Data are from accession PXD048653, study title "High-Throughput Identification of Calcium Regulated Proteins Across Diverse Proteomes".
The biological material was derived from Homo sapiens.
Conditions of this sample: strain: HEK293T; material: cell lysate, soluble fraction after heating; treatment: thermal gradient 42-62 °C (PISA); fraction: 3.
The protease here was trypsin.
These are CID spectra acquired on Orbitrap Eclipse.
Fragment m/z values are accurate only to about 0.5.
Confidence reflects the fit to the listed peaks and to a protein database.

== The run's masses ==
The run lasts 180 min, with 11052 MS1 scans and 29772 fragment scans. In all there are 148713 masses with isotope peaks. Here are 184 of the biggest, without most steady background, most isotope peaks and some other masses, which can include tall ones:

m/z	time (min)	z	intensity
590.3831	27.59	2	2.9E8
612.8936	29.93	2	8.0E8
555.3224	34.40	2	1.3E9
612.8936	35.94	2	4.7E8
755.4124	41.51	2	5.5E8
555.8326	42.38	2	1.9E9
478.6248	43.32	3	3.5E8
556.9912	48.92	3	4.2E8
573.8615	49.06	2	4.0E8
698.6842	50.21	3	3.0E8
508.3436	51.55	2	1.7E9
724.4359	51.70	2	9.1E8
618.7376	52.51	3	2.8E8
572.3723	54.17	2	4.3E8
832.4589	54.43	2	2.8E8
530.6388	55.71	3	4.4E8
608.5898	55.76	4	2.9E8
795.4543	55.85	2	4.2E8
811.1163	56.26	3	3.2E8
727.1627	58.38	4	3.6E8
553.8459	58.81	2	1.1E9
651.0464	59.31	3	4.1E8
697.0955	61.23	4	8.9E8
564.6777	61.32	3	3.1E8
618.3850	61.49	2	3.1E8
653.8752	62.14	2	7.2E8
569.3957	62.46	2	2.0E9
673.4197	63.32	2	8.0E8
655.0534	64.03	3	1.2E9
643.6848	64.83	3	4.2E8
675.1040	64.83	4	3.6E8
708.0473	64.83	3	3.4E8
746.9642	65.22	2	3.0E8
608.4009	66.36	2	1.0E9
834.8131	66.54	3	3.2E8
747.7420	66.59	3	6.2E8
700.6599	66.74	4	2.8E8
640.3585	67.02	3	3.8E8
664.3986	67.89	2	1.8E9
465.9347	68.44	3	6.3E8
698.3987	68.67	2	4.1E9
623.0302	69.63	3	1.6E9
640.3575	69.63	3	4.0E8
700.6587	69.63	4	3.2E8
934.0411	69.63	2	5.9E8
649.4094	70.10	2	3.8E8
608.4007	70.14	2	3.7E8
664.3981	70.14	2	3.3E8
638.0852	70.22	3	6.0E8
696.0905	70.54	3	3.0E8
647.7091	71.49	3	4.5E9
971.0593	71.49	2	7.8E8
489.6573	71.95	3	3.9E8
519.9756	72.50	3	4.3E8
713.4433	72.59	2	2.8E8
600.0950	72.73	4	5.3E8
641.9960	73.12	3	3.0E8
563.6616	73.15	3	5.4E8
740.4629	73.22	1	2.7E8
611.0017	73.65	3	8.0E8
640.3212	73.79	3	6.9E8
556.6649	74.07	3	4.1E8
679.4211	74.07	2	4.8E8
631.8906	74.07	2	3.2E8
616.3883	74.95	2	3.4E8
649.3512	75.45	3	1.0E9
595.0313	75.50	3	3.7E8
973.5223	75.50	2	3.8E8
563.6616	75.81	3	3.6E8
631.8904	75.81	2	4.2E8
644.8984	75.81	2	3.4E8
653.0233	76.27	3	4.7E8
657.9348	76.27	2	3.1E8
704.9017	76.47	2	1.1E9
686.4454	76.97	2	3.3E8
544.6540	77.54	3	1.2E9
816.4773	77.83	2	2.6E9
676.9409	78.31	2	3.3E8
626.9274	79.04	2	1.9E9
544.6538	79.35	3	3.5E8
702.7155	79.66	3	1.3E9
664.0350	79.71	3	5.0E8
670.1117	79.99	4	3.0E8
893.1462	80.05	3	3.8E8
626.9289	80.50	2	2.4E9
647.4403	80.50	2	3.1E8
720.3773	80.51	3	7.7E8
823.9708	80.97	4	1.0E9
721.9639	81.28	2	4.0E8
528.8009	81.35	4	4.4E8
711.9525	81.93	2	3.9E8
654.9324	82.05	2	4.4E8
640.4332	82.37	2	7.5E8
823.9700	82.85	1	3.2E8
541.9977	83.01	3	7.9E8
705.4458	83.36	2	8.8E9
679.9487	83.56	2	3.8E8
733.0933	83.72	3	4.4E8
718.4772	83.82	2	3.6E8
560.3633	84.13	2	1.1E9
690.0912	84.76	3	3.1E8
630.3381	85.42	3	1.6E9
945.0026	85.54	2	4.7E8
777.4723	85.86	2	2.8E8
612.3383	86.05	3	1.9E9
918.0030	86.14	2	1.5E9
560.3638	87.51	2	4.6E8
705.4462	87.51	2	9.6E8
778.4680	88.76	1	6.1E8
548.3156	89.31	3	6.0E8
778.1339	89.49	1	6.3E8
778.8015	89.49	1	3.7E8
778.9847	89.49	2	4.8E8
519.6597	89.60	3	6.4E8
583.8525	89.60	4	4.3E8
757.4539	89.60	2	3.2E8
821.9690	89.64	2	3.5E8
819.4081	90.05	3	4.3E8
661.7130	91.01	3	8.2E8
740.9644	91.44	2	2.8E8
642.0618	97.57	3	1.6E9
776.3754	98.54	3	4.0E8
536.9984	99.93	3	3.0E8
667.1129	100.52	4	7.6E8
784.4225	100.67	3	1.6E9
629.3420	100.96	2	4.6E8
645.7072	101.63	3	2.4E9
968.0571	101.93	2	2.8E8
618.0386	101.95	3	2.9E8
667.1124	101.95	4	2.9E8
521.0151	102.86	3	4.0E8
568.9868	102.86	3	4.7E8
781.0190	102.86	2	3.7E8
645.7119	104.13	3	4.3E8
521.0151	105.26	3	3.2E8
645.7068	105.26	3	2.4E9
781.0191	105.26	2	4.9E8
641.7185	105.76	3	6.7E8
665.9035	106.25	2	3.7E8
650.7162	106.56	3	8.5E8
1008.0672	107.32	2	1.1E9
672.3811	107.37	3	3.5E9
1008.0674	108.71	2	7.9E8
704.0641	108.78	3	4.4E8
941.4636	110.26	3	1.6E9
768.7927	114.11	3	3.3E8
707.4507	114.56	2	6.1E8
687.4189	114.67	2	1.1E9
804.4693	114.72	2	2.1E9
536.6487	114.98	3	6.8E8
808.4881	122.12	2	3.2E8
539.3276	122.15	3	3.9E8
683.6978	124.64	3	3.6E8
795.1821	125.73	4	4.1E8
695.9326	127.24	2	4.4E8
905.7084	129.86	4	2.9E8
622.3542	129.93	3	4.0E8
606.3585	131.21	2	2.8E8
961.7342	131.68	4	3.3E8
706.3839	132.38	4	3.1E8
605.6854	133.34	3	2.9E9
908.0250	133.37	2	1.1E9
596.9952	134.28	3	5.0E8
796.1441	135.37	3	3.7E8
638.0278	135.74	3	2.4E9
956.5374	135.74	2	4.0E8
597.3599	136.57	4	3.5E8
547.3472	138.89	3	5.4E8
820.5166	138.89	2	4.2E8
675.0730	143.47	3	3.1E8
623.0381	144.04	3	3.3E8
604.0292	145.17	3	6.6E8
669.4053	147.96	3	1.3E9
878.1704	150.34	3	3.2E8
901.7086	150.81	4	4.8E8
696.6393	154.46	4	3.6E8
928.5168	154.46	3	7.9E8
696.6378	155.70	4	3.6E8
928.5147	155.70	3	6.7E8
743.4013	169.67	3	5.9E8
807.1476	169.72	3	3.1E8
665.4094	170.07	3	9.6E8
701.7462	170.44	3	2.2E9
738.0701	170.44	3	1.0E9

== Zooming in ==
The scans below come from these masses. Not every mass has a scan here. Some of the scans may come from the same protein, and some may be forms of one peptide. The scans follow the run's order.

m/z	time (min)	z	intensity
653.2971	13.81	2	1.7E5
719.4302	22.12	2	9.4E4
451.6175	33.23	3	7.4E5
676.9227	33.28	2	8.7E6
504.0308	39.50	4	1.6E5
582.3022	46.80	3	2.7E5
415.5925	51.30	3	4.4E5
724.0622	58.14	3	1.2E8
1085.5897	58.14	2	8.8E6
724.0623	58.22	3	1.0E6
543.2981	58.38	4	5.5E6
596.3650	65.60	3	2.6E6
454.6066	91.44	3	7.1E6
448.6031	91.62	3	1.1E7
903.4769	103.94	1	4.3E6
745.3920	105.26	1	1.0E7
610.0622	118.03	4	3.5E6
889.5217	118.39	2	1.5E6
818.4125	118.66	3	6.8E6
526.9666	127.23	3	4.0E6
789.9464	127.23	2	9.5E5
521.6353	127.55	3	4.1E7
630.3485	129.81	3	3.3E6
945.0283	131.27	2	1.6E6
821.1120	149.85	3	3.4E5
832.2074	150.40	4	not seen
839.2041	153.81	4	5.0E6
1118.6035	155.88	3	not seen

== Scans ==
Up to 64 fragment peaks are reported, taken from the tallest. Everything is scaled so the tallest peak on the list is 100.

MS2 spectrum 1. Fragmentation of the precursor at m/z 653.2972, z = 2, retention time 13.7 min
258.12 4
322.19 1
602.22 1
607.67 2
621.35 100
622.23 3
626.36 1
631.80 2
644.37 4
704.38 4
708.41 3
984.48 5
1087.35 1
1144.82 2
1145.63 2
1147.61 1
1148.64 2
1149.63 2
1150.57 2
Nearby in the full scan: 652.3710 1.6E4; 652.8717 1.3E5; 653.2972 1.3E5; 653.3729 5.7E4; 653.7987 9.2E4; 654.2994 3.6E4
Annotation: 322.19 y2; 644.37 p-H2O²⁺; 708.41 b3; 984.48 b5
Peptide call: (+304.21)-C(+57.02)NEFEM(+15.99)R
ID confidence: 0.90
From: 1-phosphatidylinositol 4,5-bisphosphate phosphodiesterase gamma-1 (PLCG1, P19174)

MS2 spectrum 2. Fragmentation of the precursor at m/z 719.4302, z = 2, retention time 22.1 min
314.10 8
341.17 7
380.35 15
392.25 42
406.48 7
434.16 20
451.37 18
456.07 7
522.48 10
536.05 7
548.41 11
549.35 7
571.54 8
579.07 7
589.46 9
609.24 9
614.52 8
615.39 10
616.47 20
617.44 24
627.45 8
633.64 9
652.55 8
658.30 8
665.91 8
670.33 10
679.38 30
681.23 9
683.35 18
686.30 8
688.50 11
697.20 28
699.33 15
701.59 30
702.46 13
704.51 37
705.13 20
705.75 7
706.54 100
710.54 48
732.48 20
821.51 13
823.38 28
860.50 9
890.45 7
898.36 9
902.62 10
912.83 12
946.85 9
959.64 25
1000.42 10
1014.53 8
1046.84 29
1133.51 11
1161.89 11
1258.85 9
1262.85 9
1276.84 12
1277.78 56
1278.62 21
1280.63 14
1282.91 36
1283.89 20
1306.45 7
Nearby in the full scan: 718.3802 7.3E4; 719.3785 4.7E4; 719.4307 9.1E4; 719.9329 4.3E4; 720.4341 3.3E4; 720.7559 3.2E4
Annotation: 392.25 b1; 451.37 y1 or a2; 522.48 y2; 615.39 b4-H2O; 688.50 y4-H2O; 704.51 a5; 706.54 y4; 710.54 p-H2O²⁺; 732.48 b5; 902.62 y6; 959.64 y7
Peptide call: (+304.21)-SSGPVPSAK(+304.21)
ID confidence: 0.99
From: Neuron navigator 1 (NAV1, Q8NEY1)

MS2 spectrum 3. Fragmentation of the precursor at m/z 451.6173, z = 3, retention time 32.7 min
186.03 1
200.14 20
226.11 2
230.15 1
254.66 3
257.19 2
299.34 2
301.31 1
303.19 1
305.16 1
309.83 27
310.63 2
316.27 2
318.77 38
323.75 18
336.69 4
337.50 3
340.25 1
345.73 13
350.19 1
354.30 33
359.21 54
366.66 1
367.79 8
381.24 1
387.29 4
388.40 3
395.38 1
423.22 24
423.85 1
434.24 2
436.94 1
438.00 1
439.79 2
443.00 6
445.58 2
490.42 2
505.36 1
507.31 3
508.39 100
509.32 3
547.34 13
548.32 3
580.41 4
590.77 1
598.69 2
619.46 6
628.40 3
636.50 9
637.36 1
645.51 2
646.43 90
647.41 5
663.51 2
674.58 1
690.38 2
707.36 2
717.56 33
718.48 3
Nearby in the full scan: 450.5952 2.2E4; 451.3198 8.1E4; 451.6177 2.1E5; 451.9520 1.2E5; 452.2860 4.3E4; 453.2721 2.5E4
Annotation: 318.77 y3²⁺; 323.75 b3²⁺; 354.30 y4²⁺; 359.21 b4²⁺; 423.22 b5²⁺; 508.39 y2; 509.32 y2+i; 547.34 b2; 548.32 b2+i; 619.46 y3-NH3; 628.40 b3-H2O; 636.50 y3; 637.36 y3+i; 646.43 b3; 647.41 b3+i; 707.36 y4; 717.56 b4; 718.48 b4+i
Peptide call: (+304.21)-ELVAQGK(+304.21)
ID confidence: 0.95
From: Talin-1 (TLN1, Q9Y490) (or a close relative)

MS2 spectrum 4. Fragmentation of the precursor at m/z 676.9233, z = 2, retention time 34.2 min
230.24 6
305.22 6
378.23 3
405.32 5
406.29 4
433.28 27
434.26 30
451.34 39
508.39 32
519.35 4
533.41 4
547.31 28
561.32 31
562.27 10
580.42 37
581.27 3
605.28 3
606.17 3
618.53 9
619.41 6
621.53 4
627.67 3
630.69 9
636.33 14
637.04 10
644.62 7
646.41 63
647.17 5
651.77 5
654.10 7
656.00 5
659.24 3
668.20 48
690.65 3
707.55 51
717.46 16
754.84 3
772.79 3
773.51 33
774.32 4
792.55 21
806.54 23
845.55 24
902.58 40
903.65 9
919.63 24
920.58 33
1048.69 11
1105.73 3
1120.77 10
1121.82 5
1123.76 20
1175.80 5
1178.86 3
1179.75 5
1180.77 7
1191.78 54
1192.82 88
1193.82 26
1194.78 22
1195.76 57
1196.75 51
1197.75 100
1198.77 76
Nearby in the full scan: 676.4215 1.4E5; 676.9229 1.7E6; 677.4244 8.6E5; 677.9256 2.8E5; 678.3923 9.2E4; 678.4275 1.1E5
Same neutral mass as scan 3, in a different charge state, but 2 min later. The peaks in common include that scan's b2, b3, b4, y2, y3 and y4.
Annotation: 433.28 y1-H2O; 434.26 b1; 451.34 y1; 508.39 y2; 519.35 a2; 547.31 b2; 618.53 a3; 636.33 y3; 646.41 b3; 668.20 p-H2O²⁺; 707.55 y4; 717.46 b4; 806.54 y5; 845.55 b5; 902.58 b6; 903.65 b6+i; 919.63 y6
Peptide call: (+304.21)-ELVAQGK(+304.21)
ID confidence: 0.95
From: Talin-1 (TLN1, Q9Y490) (or a close relative)

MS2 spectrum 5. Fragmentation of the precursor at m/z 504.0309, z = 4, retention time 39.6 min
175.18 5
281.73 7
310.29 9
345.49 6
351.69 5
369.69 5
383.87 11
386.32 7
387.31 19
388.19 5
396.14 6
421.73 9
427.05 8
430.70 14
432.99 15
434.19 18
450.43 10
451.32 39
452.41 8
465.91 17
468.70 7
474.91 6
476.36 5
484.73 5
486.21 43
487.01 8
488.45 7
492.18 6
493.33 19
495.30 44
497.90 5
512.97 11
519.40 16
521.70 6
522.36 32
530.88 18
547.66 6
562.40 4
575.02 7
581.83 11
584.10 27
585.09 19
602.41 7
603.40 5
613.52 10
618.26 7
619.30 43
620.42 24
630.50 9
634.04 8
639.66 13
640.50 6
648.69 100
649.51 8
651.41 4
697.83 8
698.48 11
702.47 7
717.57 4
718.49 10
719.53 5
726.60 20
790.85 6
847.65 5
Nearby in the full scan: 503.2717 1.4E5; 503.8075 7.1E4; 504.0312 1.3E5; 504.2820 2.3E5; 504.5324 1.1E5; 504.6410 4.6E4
Annotation: 175.18 y1; 434.19 b1; 465.91 y11³⁺; 519.40 y8²⁺; 562.40 b2; 584.10 y9²⁺; 619.30 b3; 648.69 y10²⁺; 697.83 y11²⁺; 718.49 b4; 719.53 b4+i; 726.60 y12²⁺
Peptide call: (+304.21)-EQGVEEHETLLLRR
ID confidence: 0.99
From: Talin-1 (TLN1, Q9Y490)

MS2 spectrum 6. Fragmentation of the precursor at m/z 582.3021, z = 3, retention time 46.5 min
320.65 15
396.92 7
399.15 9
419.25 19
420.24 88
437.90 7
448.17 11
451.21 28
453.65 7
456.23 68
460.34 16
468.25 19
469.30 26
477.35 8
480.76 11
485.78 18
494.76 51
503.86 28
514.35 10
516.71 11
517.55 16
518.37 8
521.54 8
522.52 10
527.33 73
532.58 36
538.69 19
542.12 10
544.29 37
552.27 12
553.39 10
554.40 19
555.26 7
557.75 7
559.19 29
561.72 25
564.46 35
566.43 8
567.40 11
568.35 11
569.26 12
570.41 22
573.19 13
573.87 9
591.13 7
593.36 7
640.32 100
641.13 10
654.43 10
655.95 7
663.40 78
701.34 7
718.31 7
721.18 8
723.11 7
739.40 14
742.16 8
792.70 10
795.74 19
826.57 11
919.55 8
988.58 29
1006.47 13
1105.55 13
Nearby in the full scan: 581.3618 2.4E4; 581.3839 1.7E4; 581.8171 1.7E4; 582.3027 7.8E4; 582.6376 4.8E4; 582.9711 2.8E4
Annotation: 320.65 y6²⁺; 399.15 y3; 420.24 b1; 456.23 y4; 494.76 b6-H2O²⁺; 503.86 b6²⁺; 527.33 y5; 544.29 b7-H2O²⁺; 566.43 y10²⁺; 640.32 y6; 641.13 y6+i; 663.40 y12²⁺; 701.34 b4; 739.40 y7; 826.57 y8; 919.55 b5; 1006.47 b6; 1105.55 b7
Peptide call: (+304.21)-DPPSW(+31.99)SVLAGHSR
ID confidence: 0.90
From: Talin-1 (TLN1, Q9Y490)

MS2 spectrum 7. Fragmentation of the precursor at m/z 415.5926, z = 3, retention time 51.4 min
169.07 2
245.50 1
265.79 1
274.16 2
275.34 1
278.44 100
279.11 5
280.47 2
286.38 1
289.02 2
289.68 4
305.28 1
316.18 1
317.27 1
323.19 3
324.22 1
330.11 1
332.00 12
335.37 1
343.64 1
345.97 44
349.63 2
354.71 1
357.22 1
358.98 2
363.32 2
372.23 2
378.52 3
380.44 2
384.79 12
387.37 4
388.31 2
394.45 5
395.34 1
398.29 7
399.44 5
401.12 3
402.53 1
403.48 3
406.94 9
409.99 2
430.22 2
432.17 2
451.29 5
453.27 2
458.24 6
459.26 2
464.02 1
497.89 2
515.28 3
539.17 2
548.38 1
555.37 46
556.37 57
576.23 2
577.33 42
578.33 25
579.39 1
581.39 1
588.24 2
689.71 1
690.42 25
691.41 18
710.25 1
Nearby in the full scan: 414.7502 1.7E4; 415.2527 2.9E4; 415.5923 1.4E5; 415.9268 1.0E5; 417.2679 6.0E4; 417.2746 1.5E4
Annotation: 278.44 y5²⁺; 345.97 b4²⁺; 387.37 y3; 394.45 b5²⁺; 458.24 y4; 459.26 y4+i; 555.37 y5; 577.33 b3; 690.42 b4
Peptide call: (+304.21)-TGNIPALVR
ID confidence: 0.98
From: Exportin-2 (CSE1L, P55060)

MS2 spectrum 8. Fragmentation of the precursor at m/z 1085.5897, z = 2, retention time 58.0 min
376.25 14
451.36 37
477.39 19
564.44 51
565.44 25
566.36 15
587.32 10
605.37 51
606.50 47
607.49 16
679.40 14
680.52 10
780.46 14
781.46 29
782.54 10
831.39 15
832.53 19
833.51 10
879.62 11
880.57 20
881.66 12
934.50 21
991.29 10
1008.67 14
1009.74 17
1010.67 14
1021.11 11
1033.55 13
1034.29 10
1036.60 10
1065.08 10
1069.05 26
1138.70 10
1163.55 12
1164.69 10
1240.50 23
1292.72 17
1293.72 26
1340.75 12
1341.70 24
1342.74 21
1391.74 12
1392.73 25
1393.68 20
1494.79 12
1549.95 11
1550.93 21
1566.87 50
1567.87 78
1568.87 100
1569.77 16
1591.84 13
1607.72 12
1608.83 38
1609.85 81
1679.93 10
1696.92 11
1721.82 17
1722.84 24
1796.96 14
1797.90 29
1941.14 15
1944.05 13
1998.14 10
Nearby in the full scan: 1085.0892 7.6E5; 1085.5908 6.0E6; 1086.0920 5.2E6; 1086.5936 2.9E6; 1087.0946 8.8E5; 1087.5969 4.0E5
Annotation: 376.25 b1; 451.36 y1; 477.39 b2; 564.44 y2; 565.44 y2+i; 587.32 b3-H2O; 605.37 b3; 679.40 y3; 780.46 y4; 831.39 b5; 879.62 y5; 1008.67 y6; 1033.55 b7
Peptide call: (+304.21)-ATQPETTEEVTDLK(+304.21)
ID confidence: 0.90
From: Shootin-1 (SHTN1, A0MZ66)

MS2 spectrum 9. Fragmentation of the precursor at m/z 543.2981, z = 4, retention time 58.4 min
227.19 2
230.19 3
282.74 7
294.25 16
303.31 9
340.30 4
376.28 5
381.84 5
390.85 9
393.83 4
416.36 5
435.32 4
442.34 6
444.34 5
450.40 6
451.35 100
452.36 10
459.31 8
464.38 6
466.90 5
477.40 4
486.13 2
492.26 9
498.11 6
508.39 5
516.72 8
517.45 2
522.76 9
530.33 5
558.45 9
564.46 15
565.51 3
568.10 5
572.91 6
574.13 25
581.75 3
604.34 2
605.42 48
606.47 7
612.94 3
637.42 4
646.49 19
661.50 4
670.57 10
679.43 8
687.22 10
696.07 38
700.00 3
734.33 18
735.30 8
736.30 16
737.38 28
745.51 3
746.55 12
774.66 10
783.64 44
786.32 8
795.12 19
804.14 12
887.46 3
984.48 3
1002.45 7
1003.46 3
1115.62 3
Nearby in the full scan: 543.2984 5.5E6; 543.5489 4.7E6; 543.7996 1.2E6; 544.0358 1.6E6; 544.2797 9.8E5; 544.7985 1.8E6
Same neutral mass as scan 8, in a different charge state and at about the same time. Shared peaks include that scan's b1, b2, b3, y1, y2 and y3.
Annotation: 303.31 b3²⁺; 340.30 y3²⁺; 376.28 b1; 390.85 y4²⁺; 451.35 y1; 452.36 y1+i; 459.31 b2-H2O; 477.40 b2; 517.45 b7²⁺; 564.46 y2; 565.51 y2+i; 605.42 b3; 606.47 b3+i; 646.49 b9²⁺; 670.57 y9²⁺; 679.43 y3; 687.22 b10-H2O²⁺; 696.07 b10²⁺; 737.38 b11-H2O²⁺; 746.55 b11²⁺; 774.66 y11-H2O²⁺; 783.64 y11²⁺; 795.12 b12-H2O²⁺; 804.14 b12²⁺
Peptide call: (+304.21)-ATQPETTEEVTDLK(+304.21)
ID confidence: 0.99
From: Shootin-1 (SHTN1, A0MZ66)

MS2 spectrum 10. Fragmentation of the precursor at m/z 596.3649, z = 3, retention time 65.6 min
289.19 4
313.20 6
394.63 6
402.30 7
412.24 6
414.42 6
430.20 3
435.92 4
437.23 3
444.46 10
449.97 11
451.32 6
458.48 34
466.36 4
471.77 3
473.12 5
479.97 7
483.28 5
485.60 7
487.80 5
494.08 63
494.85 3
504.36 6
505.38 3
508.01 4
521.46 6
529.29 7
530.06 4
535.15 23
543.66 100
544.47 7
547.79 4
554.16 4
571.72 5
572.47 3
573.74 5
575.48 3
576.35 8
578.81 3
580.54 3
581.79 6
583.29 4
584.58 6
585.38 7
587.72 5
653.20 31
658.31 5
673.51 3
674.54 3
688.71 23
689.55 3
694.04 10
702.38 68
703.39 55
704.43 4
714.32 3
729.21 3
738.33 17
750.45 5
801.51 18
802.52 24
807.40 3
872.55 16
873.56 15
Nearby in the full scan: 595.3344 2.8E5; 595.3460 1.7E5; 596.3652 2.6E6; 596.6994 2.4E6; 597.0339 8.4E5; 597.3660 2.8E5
Annotation: 289.19 y2; 313.20 b3; 402.30 y3; 412.24 b4; 458.48 b6²⁺; 483.28 b5; 494.08 b7²⁺; 535.15 y12³⁺ or b8-NH3²⁺; 543.66 b8²⁺; 653.20 y9²⁺; 688.71 y10²⁺; 702.38 y6; 738.33 y11²⁺; 801.51 y7; 872.55 y8
Peptide call: LAQVAK(+304.21)AVTQALNR
ID confidence: 0.99
From: Talin-1 (TLN1, Q9Y490)

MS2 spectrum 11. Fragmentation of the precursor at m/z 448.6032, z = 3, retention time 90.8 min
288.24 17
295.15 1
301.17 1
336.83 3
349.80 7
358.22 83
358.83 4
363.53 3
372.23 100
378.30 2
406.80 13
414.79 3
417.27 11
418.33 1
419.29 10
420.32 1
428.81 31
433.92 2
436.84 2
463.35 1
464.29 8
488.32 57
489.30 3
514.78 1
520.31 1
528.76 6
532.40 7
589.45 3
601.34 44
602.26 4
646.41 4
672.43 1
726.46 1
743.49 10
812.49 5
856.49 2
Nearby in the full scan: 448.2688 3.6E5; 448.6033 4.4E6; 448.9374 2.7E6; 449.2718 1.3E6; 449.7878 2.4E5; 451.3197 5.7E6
Annotation: 288.24 y2; 372.23 b5²⁺; 406.80 y8²⁺; 417.27 y3; 418.33 y3+i; 419.29 b1; 420.32 b1+i; 428.81 b6²⁺; 464.29 b7²⁺; 488.32 y4; 489.30 y4+i; 528.76 b8²⁺; 532.40 b2; 589.45 b3; 601.34 y5; 602.26 y5+i; 743.49 b5; 812.49 y8
Peptide call: (+304.21)-NLGT(-18.01)ALAELR
ID confidence: 0.90
From: Talin-1 (TLN1, Q9Y490)

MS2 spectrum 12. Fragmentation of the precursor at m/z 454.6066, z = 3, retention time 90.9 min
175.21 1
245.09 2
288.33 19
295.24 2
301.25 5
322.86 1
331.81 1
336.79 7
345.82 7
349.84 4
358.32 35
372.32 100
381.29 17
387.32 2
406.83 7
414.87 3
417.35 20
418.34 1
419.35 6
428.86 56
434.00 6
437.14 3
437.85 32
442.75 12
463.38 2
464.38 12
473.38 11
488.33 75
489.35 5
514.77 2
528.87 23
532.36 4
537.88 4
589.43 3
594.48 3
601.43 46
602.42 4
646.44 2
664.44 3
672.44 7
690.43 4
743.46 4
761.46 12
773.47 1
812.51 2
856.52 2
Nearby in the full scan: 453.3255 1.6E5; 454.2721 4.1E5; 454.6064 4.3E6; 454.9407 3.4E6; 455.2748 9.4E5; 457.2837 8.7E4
Against scan 11, this peptide measures about 18.01 Da heavier. Shared peaks include scan 11's b1, b2, b3, y2, y3, y4 and y5. Shifted by that mass, divided by the ion's charge: that scan's b5 to 761.46, b5²⁺ to 381.29, b6²⁺ to 437.85, b7²⁺ to 473.38, b8²⁺ to 537.88.
Annotation: 175.21 y1; 288.33 y2; 301.25 y5²⁺; 336.79 y6²⁺; 372.32 b5-H2O²⁺; 381.29 b5²⁺; 387.32 y7²⁺; 406.83 y8-H2O²⁺; 417.35 y3; 418.34 y3+i; 419.35 b1; 428.86 b6-H2O²⁺; 437.85 b6²⁺; 464.38 b7-H2O²⁺; 473.38 b7²⁺; 488.33 y4; 489.35 y4+i; 528.87 b8-H2O²⁺; 532.36 b2; 537.88 b8²⁺; 589.43 b3; 594.48 b9²⁺; 601.43 y5; 602.42 y5+i; 690.43 b4; 743.46 b5-H2O; 761.46 b5; 773.47 y7
Peptide call: (+304.21)-NLGTALAELR
ID confidence: 0.99
From: Talin-1 (TLN1, Q9Y490)

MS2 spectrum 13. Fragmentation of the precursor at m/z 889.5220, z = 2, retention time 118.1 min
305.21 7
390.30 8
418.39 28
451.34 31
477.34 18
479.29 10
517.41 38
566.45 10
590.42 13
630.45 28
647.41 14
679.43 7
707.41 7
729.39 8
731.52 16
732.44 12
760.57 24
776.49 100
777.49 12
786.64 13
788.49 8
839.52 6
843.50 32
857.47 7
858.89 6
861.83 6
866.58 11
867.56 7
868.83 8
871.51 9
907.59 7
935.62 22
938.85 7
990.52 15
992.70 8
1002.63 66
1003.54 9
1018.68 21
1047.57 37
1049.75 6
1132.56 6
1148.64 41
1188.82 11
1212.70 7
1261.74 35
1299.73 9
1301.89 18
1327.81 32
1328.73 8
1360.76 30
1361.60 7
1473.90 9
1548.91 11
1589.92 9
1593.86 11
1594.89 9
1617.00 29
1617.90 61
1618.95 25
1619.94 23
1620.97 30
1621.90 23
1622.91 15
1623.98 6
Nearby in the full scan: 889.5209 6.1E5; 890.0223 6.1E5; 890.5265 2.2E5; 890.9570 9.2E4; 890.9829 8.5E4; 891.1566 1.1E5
Annotation: 390.30 a1; 418.39 b1; 451.34 y1; 517.41 b2; 566.45 y2; 630.45 b3; 729.39 y3; 731.52 b4; 760.57 a5; 786.64 y4; 788.49 b5; 843.50 y5; 907.59 a6; 935.62 b6; 990.52 y6; 992.70 b7; 1047.57 y7; 1049.75 b8; 1148.64 y8; 1212.70 b9; 1261.74 y9; 1299.73 a10; 1327.81 b10; 1328.73 b10+i; 1360.76 y10; 1361.60 y10+i
Peptide call: (+304.21)-LVLTGFGGYDK(+304.21)
ID confidence: 0.99
From: Synaptic vesicle membrane protein VAT-1 homolog (VAT1, Q99536)

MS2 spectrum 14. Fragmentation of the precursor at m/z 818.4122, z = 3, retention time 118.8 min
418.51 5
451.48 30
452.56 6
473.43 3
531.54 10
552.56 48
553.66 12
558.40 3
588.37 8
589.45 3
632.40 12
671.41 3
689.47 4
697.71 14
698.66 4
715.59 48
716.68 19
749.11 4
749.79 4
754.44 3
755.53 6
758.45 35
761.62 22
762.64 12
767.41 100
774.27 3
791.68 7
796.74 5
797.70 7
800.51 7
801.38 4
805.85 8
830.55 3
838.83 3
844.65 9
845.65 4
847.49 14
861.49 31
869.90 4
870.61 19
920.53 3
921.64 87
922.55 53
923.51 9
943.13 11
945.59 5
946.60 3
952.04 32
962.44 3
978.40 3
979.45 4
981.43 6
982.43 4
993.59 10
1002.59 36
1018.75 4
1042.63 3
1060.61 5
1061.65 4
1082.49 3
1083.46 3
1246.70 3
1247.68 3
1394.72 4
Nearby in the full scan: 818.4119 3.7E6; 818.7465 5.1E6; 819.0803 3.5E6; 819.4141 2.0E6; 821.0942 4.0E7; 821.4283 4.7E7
Annotation: 418.51 b1; 451.48 y1; 452.56 y1+i; 473.43 y5²⁺; 531.54 b2; 552.56 y2; 553.66 y2+i; 558.40 b7²⁺; 697.71 b9²⁺; 715.59 y3; 716.68 y3+i; 761.62 b4; 762.64 b4+i; 844.65 y4; 845.65 y4+i; 921.64 b5; 922.55 b5+i; 945.59 y5; 946.60 y5+i; 1042.63 y6-H2O; 1060.61 y6; 1246.70 b8
Peptide call: (+304.21)-LLTEC(+57.02)PPMM(+15.99)DTEYTK(+304.21)
ID confidence: 0.80
Runners-up: (+304.21)-LLTEC(+57.02)PPM(+15.99)MDTEYTK(+304.21) - 0.20
The doubt is over which residue is modified.
From: Exportin-2 (CSE1L, P55060)

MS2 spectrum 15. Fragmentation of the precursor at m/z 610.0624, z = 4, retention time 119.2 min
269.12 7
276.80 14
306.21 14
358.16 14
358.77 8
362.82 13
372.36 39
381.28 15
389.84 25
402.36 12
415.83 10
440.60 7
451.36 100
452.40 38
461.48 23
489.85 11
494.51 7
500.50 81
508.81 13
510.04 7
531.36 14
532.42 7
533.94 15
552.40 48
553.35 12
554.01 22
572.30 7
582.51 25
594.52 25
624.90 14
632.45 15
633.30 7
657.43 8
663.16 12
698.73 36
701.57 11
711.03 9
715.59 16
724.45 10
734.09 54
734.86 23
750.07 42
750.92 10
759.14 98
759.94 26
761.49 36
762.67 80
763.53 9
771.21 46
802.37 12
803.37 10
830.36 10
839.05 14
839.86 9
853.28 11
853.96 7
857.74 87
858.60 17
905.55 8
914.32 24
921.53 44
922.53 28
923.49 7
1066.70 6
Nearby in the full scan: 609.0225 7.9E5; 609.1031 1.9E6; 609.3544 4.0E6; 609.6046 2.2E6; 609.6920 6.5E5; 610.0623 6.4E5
Annotation: 276.80 y2²⁺; 451.36 y1; 452.40 y1+i; 531.36 b2; 552.40 y2; 553.35 y2+i; 632.45 b3; 633.30 b3+i; 715.59 y3; 759.14 y10²⁺; 761.49 b4; 839.05 y11²⁺; 921.53 b5; 922.53 b5+i
Peptide call: (+304.21)-LLTEC(+57.02)PPMMDTEYTK(+304.21)
ID confidence: 0.99
From: Exportin-2 (CSE1L, P55060)

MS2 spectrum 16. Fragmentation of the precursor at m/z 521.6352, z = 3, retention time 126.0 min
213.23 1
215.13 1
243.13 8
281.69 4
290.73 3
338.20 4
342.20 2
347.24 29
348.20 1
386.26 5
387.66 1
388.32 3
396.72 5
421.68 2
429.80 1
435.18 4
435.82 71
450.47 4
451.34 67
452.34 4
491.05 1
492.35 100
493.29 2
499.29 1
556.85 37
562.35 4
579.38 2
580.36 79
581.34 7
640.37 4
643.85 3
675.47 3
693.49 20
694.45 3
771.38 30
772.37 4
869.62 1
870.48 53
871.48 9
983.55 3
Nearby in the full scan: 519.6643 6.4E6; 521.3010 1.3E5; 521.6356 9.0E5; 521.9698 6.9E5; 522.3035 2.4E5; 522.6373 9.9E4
Annotation: 290.73 y2²⁺; 347.24 y3²⁺; 386.26 b4²⁺; 396.72 y4²⁺; 435.82 b5²⁺; 451.34 y1; 452.34 y1+i; 492.35 b6²⁺; 556.85 b7²⁺; 562.35 y2-H2O; 580.36 y2; 581.34 y2+i; 640.37 b3; 675.47 y3-H2O; 693.49 y3; 694.45 y3+i; 771.38 b4; 772.37 b4+i; 870.48 b5; 871.48 b5+i; 983.55 b6
Peptide call: (+304.21)-MFGMVLEK(+304.21)
ID confidence: 0.99
From: Exportin-2 (CSE1L, P55060)

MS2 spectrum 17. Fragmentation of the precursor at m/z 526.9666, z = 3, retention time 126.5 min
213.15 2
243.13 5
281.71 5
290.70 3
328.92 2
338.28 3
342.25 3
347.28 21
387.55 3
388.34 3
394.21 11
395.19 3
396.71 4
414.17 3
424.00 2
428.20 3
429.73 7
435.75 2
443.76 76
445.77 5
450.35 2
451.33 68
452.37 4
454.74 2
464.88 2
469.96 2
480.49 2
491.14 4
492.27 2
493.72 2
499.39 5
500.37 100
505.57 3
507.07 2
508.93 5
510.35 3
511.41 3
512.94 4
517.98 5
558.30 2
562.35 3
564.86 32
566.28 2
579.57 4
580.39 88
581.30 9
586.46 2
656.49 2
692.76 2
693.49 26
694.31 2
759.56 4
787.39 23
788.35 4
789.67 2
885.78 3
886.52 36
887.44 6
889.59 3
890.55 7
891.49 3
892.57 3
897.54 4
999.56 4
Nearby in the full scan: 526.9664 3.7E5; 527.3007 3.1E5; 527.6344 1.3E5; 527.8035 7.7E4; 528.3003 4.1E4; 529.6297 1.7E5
Relative to scan 16, this peptide measures about 15.99 Da heavier. Shared peaks include that scan's y1, y2, y3 and y3²⁺. Shifted by that mass, divided by the ion's charge: that scan's b3 to 656.49, b4 to 787.39, b4²⁺ to 394.21, b5 to 886.52, b5²⁺ to 443.76.
Annotation: 347.28 y3²⁺; 394.21 b4²⁺; 443.76 b5²⁺; 451.33 y1; 500.37 b6²⁺; 562.35 y2-H2O; 580.39 y2; 656.49 b3; 693.49 y3; 694.31 y3+i; 787.39 b4; 788.35 b4+i; 886.52 b5; 887.44 b5+i; 999.56 b6
Peptide call: (+304.21)-M(+15.99)FGMVLEK(+304.21)
ID confidence: 0.98
From: Exportin-2 (CSE1L, P55060)

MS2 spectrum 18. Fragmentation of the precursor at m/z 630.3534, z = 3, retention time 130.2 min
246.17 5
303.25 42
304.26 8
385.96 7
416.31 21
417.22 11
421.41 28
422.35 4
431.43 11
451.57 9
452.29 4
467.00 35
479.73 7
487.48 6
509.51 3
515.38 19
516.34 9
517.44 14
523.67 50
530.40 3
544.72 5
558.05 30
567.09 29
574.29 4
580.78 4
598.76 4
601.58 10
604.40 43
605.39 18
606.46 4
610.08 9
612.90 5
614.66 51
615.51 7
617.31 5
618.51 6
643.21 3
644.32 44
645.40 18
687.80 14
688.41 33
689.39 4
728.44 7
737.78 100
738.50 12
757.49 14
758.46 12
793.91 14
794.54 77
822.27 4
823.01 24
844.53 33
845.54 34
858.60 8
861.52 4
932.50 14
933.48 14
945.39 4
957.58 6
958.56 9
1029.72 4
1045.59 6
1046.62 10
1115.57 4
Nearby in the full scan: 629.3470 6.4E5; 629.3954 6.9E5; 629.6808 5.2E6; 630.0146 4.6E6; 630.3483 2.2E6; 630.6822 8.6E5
Annotation: 246.17 y2; 303.25 y3; 416.31 y4; 431.43 b5²⁺; 467.00 b6²⁺; 515.38 y5; 516.34 y5+i; 523.67 b7²⁺; 558.05 b8-H2O²⁺; 567.09 b8²⁺; 604.40 b3; 605.39 b3+i; 614.66 b9-H2O²⁺; 644.32 y6; 645.40 y6+i; 687.80 b10²⁺; 728.44 b11-H2O²⁺; 737.78 b11²⁺; 757.49 y7; 793.91 b12²⁺; 844.53 y8; 861.52 b5; 932.50 b6; 957.58 y9; 1045.59 b7
Peptide call: (+304.21)-GLEPC(+57.02)AISIEVLGAR
ID confidence: 0.99
From: 1-phosphatidylinositol 4,5-bisphosphate phosphodiesterase gamma-1 (PLCG1, P19174)

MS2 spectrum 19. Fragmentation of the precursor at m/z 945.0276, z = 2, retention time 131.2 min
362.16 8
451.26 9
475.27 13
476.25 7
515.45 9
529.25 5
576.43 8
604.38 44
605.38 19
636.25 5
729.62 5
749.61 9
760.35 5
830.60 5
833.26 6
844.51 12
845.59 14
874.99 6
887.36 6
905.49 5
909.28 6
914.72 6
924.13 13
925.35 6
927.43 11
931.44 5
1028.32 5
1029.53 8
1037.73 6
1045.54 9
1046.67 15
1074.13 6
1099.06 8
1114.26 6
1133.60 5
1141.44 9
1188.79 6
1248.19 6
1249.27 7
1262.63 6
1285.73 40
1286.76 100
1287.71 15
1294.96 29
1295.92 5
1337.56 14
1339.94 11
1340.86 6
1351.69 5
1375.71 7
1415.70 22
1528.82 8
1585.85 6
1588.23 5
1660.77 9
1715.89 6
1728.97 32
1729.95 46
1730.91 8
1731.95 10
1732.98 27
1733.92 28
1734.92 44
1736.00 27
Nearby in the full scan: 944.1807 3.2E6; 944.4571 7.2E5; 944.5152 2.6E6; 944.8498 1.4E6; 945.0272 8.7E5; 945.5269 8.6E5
Same neutral mass as scan 18, at another charge. Shared peaks include scan 18's b3, b7, y5 and y8.
Annotation: 362.16 b1; 475.27 b2; 515.45 y5; 576.43 a3; 604.38 b3; 605.38 b3+i; 844.51 y8; 1045.54 b7; 1188.79 y11; 1285.73 y12
Peptide call: (+304.21)-GLEPC(+57.02)AISIEVLGAR
ID confidence: 0.90
From: 1-phosphatidylinositol 4,5-bisphosphate phosphodiesterase gamma-1 (PLCG1, P19174)

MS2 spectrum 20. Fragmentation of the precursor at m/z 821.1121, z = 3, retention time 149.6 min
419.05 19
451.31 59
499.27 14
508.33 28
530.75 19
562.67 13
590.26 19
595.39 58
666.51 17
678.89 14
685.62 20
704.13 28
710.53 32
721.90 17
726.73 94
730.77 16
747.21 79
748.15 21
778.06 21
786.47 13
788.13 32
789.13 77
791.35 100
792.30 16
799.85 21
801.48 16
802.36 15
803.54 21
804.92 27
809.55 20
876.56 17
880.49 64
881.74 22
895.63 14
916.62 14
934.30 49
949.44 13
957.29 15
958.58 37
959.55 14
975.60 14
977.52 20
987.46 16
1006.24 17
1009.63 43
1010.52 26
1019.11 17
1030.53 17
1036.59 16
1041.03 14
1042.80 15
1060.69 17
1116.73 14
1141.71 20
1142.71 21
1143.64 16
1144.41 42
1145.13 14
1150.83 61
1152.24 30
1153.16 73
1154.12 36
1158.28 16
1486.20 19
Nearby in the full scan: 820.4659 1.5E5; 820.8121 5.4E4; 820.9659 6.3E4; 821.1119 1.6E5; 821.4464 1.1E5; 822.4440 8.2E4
Annotation: nothing assigned
Peptide call: no reliable match

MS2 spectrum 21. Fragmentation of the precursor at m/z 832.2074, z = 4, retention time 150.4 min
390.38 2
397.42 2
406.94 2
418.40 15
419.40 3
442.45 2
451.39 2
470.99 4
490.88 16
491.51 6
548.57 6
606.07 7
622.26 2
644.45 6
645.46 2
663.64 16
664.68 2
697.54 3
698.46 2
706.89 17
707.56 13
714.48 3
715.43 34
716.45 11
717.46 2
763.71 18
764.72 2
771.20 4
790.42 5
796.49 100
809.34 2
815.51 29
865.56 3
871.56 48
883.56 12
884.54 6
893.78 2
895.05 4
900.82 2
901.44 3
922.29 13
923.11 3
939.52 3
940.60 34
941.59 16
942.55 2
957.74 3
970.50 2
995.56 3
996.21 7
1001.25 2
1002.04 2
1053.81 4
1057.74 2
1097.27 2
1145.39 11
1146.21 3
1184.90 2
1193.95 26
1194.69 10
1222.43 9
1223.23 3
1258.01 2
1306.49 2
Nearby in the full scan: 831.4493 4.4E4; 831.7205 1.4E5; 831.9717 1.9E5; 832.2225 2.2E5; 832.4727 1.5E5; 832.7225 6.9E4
Annotation: 390.38 a1; 418.40 b1; 419.40 b1+i; 451.39 y1; 490.88 y3²⁺; 548.57 y4²⁺; 606.07 y5²⁺; 644.45 b3; 645.46 b3+i; 663.64 y6²⁺; 697.54 b4-H2O; 706.89 y7²⁺; 715.43 b4; 716.45 b4+i; 763.71 y8²⁺ or y15³⁺; 796.49 y16³⁺; 815.51 y17³⁺; 871.56 y19³⁺; 883.56 b6; 884.54 b6+i; 922.29 y11²⁺; 940.60 b7; 941.59 b7+i; 957.74 b16²⁺; 995.56 y12²⁺; 1145.39 y15²⁺; 1193.95 y16²⁺; 1222.43 y17²⁺ or b21²⁺
Peptide call: (+304.21)-IPEAPAGPPSDFGLFLSDDDPK(+304.21)K(+304.21)
ID confidence: 0.99
From: Talin-1 (TLN1, Q9Y490)

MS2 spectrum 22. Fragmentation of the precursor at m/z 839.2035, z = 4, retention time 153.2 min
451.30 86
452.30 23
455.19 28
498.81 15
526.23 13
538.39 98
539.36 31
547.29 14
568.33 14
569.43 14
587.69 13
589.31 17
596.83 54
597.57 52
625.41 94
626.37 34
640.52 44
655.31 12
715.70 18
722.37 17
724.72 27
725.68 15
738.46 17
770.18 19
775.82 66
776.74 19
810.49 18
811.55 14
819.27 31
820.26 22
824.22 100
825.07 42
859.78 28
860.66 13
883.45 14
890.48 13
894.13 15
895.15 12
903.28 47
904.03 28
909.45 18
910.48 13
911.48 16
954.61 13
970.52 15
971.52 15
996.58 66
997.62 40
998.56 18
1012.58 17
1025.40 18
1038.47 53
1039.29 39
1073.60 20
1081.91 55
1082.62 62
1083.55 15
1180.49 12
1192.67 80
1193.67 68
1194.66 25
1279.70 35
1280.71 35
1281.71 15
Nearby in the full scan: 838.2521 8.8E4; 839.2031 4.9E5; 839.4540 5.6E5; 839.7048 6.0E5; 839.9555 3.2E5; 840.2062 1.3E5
Annotation: 451.30 y1; 452.30 y1+i; 538.39 y2; 539.36 y2+i; 596.83 y8²⁺ or b9²⁺; 625.41 y3; 626.37 y3+i; 738.46 y4; 824.22 b14²⁺; 859.78 b15²⁺; 890.48 y14²⁺; 894.13 b16-H2O²⁺; 903.28 b16²⁺; 909.45 b6; 910.48 b6+i; 996.58 b7; 997.62 b7+i; 1038.47 y17²⁺; 1081.91 y18²⁺ or b19²⁺; 1192.67 y8 or b9; 1279.70 b10; 1280.71 y22²⁺
Peptide call: (+304.21)-VSTTTDSPVSPAQAASPFIPLDELSSK(+304.21)
ID confidence: 0.99
From: PPP2R1A-PPP2R2A-interacting phosphatase regulator 1 (PABIR1, Q96E09)

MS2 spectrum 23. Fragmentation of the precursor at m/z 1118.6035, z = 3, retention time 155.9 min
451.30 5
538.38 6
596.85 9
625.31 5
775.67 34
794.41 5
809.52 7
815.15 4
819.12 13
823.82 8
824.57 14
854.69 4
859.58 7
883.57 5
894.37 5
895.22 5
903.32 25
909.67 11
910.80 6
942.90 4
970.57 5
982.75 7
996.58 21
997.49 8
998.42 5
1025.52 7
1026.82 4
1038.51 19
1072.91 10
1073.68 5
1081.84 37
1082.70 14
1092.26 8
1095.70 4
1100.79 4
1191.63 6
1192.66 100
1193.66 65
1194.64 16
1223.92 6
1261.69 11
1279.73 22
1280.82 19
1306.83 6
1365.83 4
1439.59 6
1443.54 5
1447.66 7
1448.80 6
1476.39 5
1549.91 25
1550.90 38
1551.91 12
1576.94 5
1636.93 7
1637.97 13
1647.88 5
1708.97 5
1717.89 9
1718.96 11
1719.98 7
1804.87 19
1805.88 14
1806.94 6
The same neutral mass as scan 22, at another charge, but 3 min later. Recurring here: scan 22's b10, b14²⁺, b15²⁺, b16²⁺, y1, y2, y3 and y17²⁺.
Annotation: 451.30 y1; 538.38 y2; 596.85 y8²⁺ or b9²⁺; 625.31 y3; 775.67 y11²⁺; 794.41 b5; 815.15 b14-H2O²⁺; 819.12 y12²⁺; 823.82 b14²⁺; 854.69 y13²⁺; 859.58 b15²⁺; 903.32 b16²⁺; 909.67 b6; 910.80 b6+i; 996.58 b7; 997.49 b7+i; 1038.51 y17²⁺; 1081.84 y18²⁺ or b19²⁺; 1095.70 y7; 1192.66 y8 or b9; 1261.69 b10-H2O; 1279.73 b10; 1447.66 b12; 1448.80 b12+i; 1549.91 y11; 1636.93 y12; 1717.89 b15; 1718.96 b15+i; 1804.87 b16; 1805.88 b16+i
Peptide call: (+304.21)-VSTTTDSPVSPAQAASPFIPLDELSSK(+304.21)
ID confidence: 0.99
From: PPP2R1A-PPP2R2A-interacting phosphatase regulator 1 (PABIR1, Q96E09)

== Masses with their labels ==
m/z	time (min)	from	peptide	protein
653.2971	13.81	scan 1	(+304.21)-C(+57.02)NEFEM(+15.99)R	PLCG1
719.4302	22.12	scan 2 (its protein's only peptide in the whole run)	(+304.21)-SSGPVPSAK(+304.21)	NAV1 (rests on one peptide)
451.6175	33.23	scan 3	(+304.21)-ELVAQGK(+304.21)	TLN1 (or a close relative)
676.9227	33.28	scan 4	(+304.21)-ELVAQGK(+304.21)	TLN1 (or a close relative)
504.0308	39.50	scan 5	(+304.21)-EQGVEEHETLLLRR	TLN1
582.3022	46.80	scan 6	(+304.21)-DPPSW(+31.99)SVLAGHSR	TLN1
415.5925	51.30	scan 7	(+304.21)-TGNIPALVR	CSE1L
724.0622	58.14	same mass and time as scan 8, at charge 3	(+304.21)-ATQPETTEEVTDLK(+304.21)	SHTN1
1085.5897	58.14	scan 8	(+304.21)-ATQPETTEEVTDLK(+304.21)	SHTN1
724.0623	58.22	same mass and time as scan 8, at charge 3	(+304.21)-ATQPETTEEVTDLK(+304.21)	SHTN1
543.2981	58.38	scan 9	(+304.21)-ATQPETTEEVTDLK(+304.21)	SHTN1
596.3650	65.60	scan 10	LAQVAK(+304.21)AVTQALNR	TLN1
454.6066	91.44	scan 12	(+304.21)-NLGTALAELR	TLN1
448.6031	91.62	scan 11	(+304.21)-NLGT(-18.01)ALAELR	TLN1
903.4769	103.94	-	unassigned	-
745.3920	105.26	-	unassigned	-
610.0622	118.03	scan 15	(+304.21)-LLTEC(+57.02)PPMMDTEYTK(+304.21)	CSE1L
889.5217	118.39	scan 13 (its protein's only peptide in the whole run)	(+304.21)-LVLTGFGGYDK(+304.21)	VAT1 (rests on one peptide)
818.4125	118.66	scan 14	(+304.21)-LLTEC(+57.02)PPMM(+15.99)DTEYTK(+304.21) (site uncertain)	CSE1L
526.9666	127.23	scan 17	(+304.21)-M(+15.99)FGMVLEK(+304.21)	CSE1L
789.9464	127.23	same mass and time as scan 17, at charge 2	(+304.21)-M(+15.99)FGMVLEK(+304.21)	CSE1L
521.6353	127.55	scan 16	(+304.21)-MFGMVLEK(+304.21)	CSE1L
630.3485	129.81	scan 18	(+304.21)-GLEPC(+57.02)AISIEVLGAR	PLCG1
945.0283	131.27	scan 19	(+304.21)-GLEPC(+57.02)AISIEVLGAR	PLCG1
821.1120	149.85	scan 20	unassigned	-
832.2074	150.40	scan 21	(+304.21)-IPEAPAGPPSDFGLFLSDDDPK(+304.21)K(+304.21)	TLN1
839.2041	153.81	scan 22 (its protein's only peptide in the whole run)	(+304.21)-VSTTTDSPVSPAQAASPFIPLDELSSK(+304.21)	PABIR1 (rests on one peptide)
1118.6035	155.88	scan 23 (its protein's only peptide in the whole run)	(+304.21)-VSTTTDSPVSPAQAASPFIPLDELSSK(+304.21)	PABIR1 (rests on one peptide)

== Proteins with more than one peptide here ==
- Scans 1, 18 and 19: 2 peptides of 1-phosphatidylinositol 4,5-bisphosphate phosphodiesterase gamma-1 (PLCG1, P19174). These scans cover residues 646-652 and 1084-1098 of its 1290 residues.
- Scans 3, 4, 5, 6, 10, 11, 12 and 21: 6 peptides of Talin-1 (TLN1, Q9Y490). These scans cover residues 36-58, 182-195, 1026-1035, 1185-1198, 1626-1638 and 2369-2375 of its 2541 residues. 1 of the peptides could also come from a close relative.
- Scans 7, 14, 15, 16 and 17: 3 peptides of Exportin-2 (CSE1L, P55060). These scans cover residues 698-706, 817-824 and 849-863 of its 971 residues.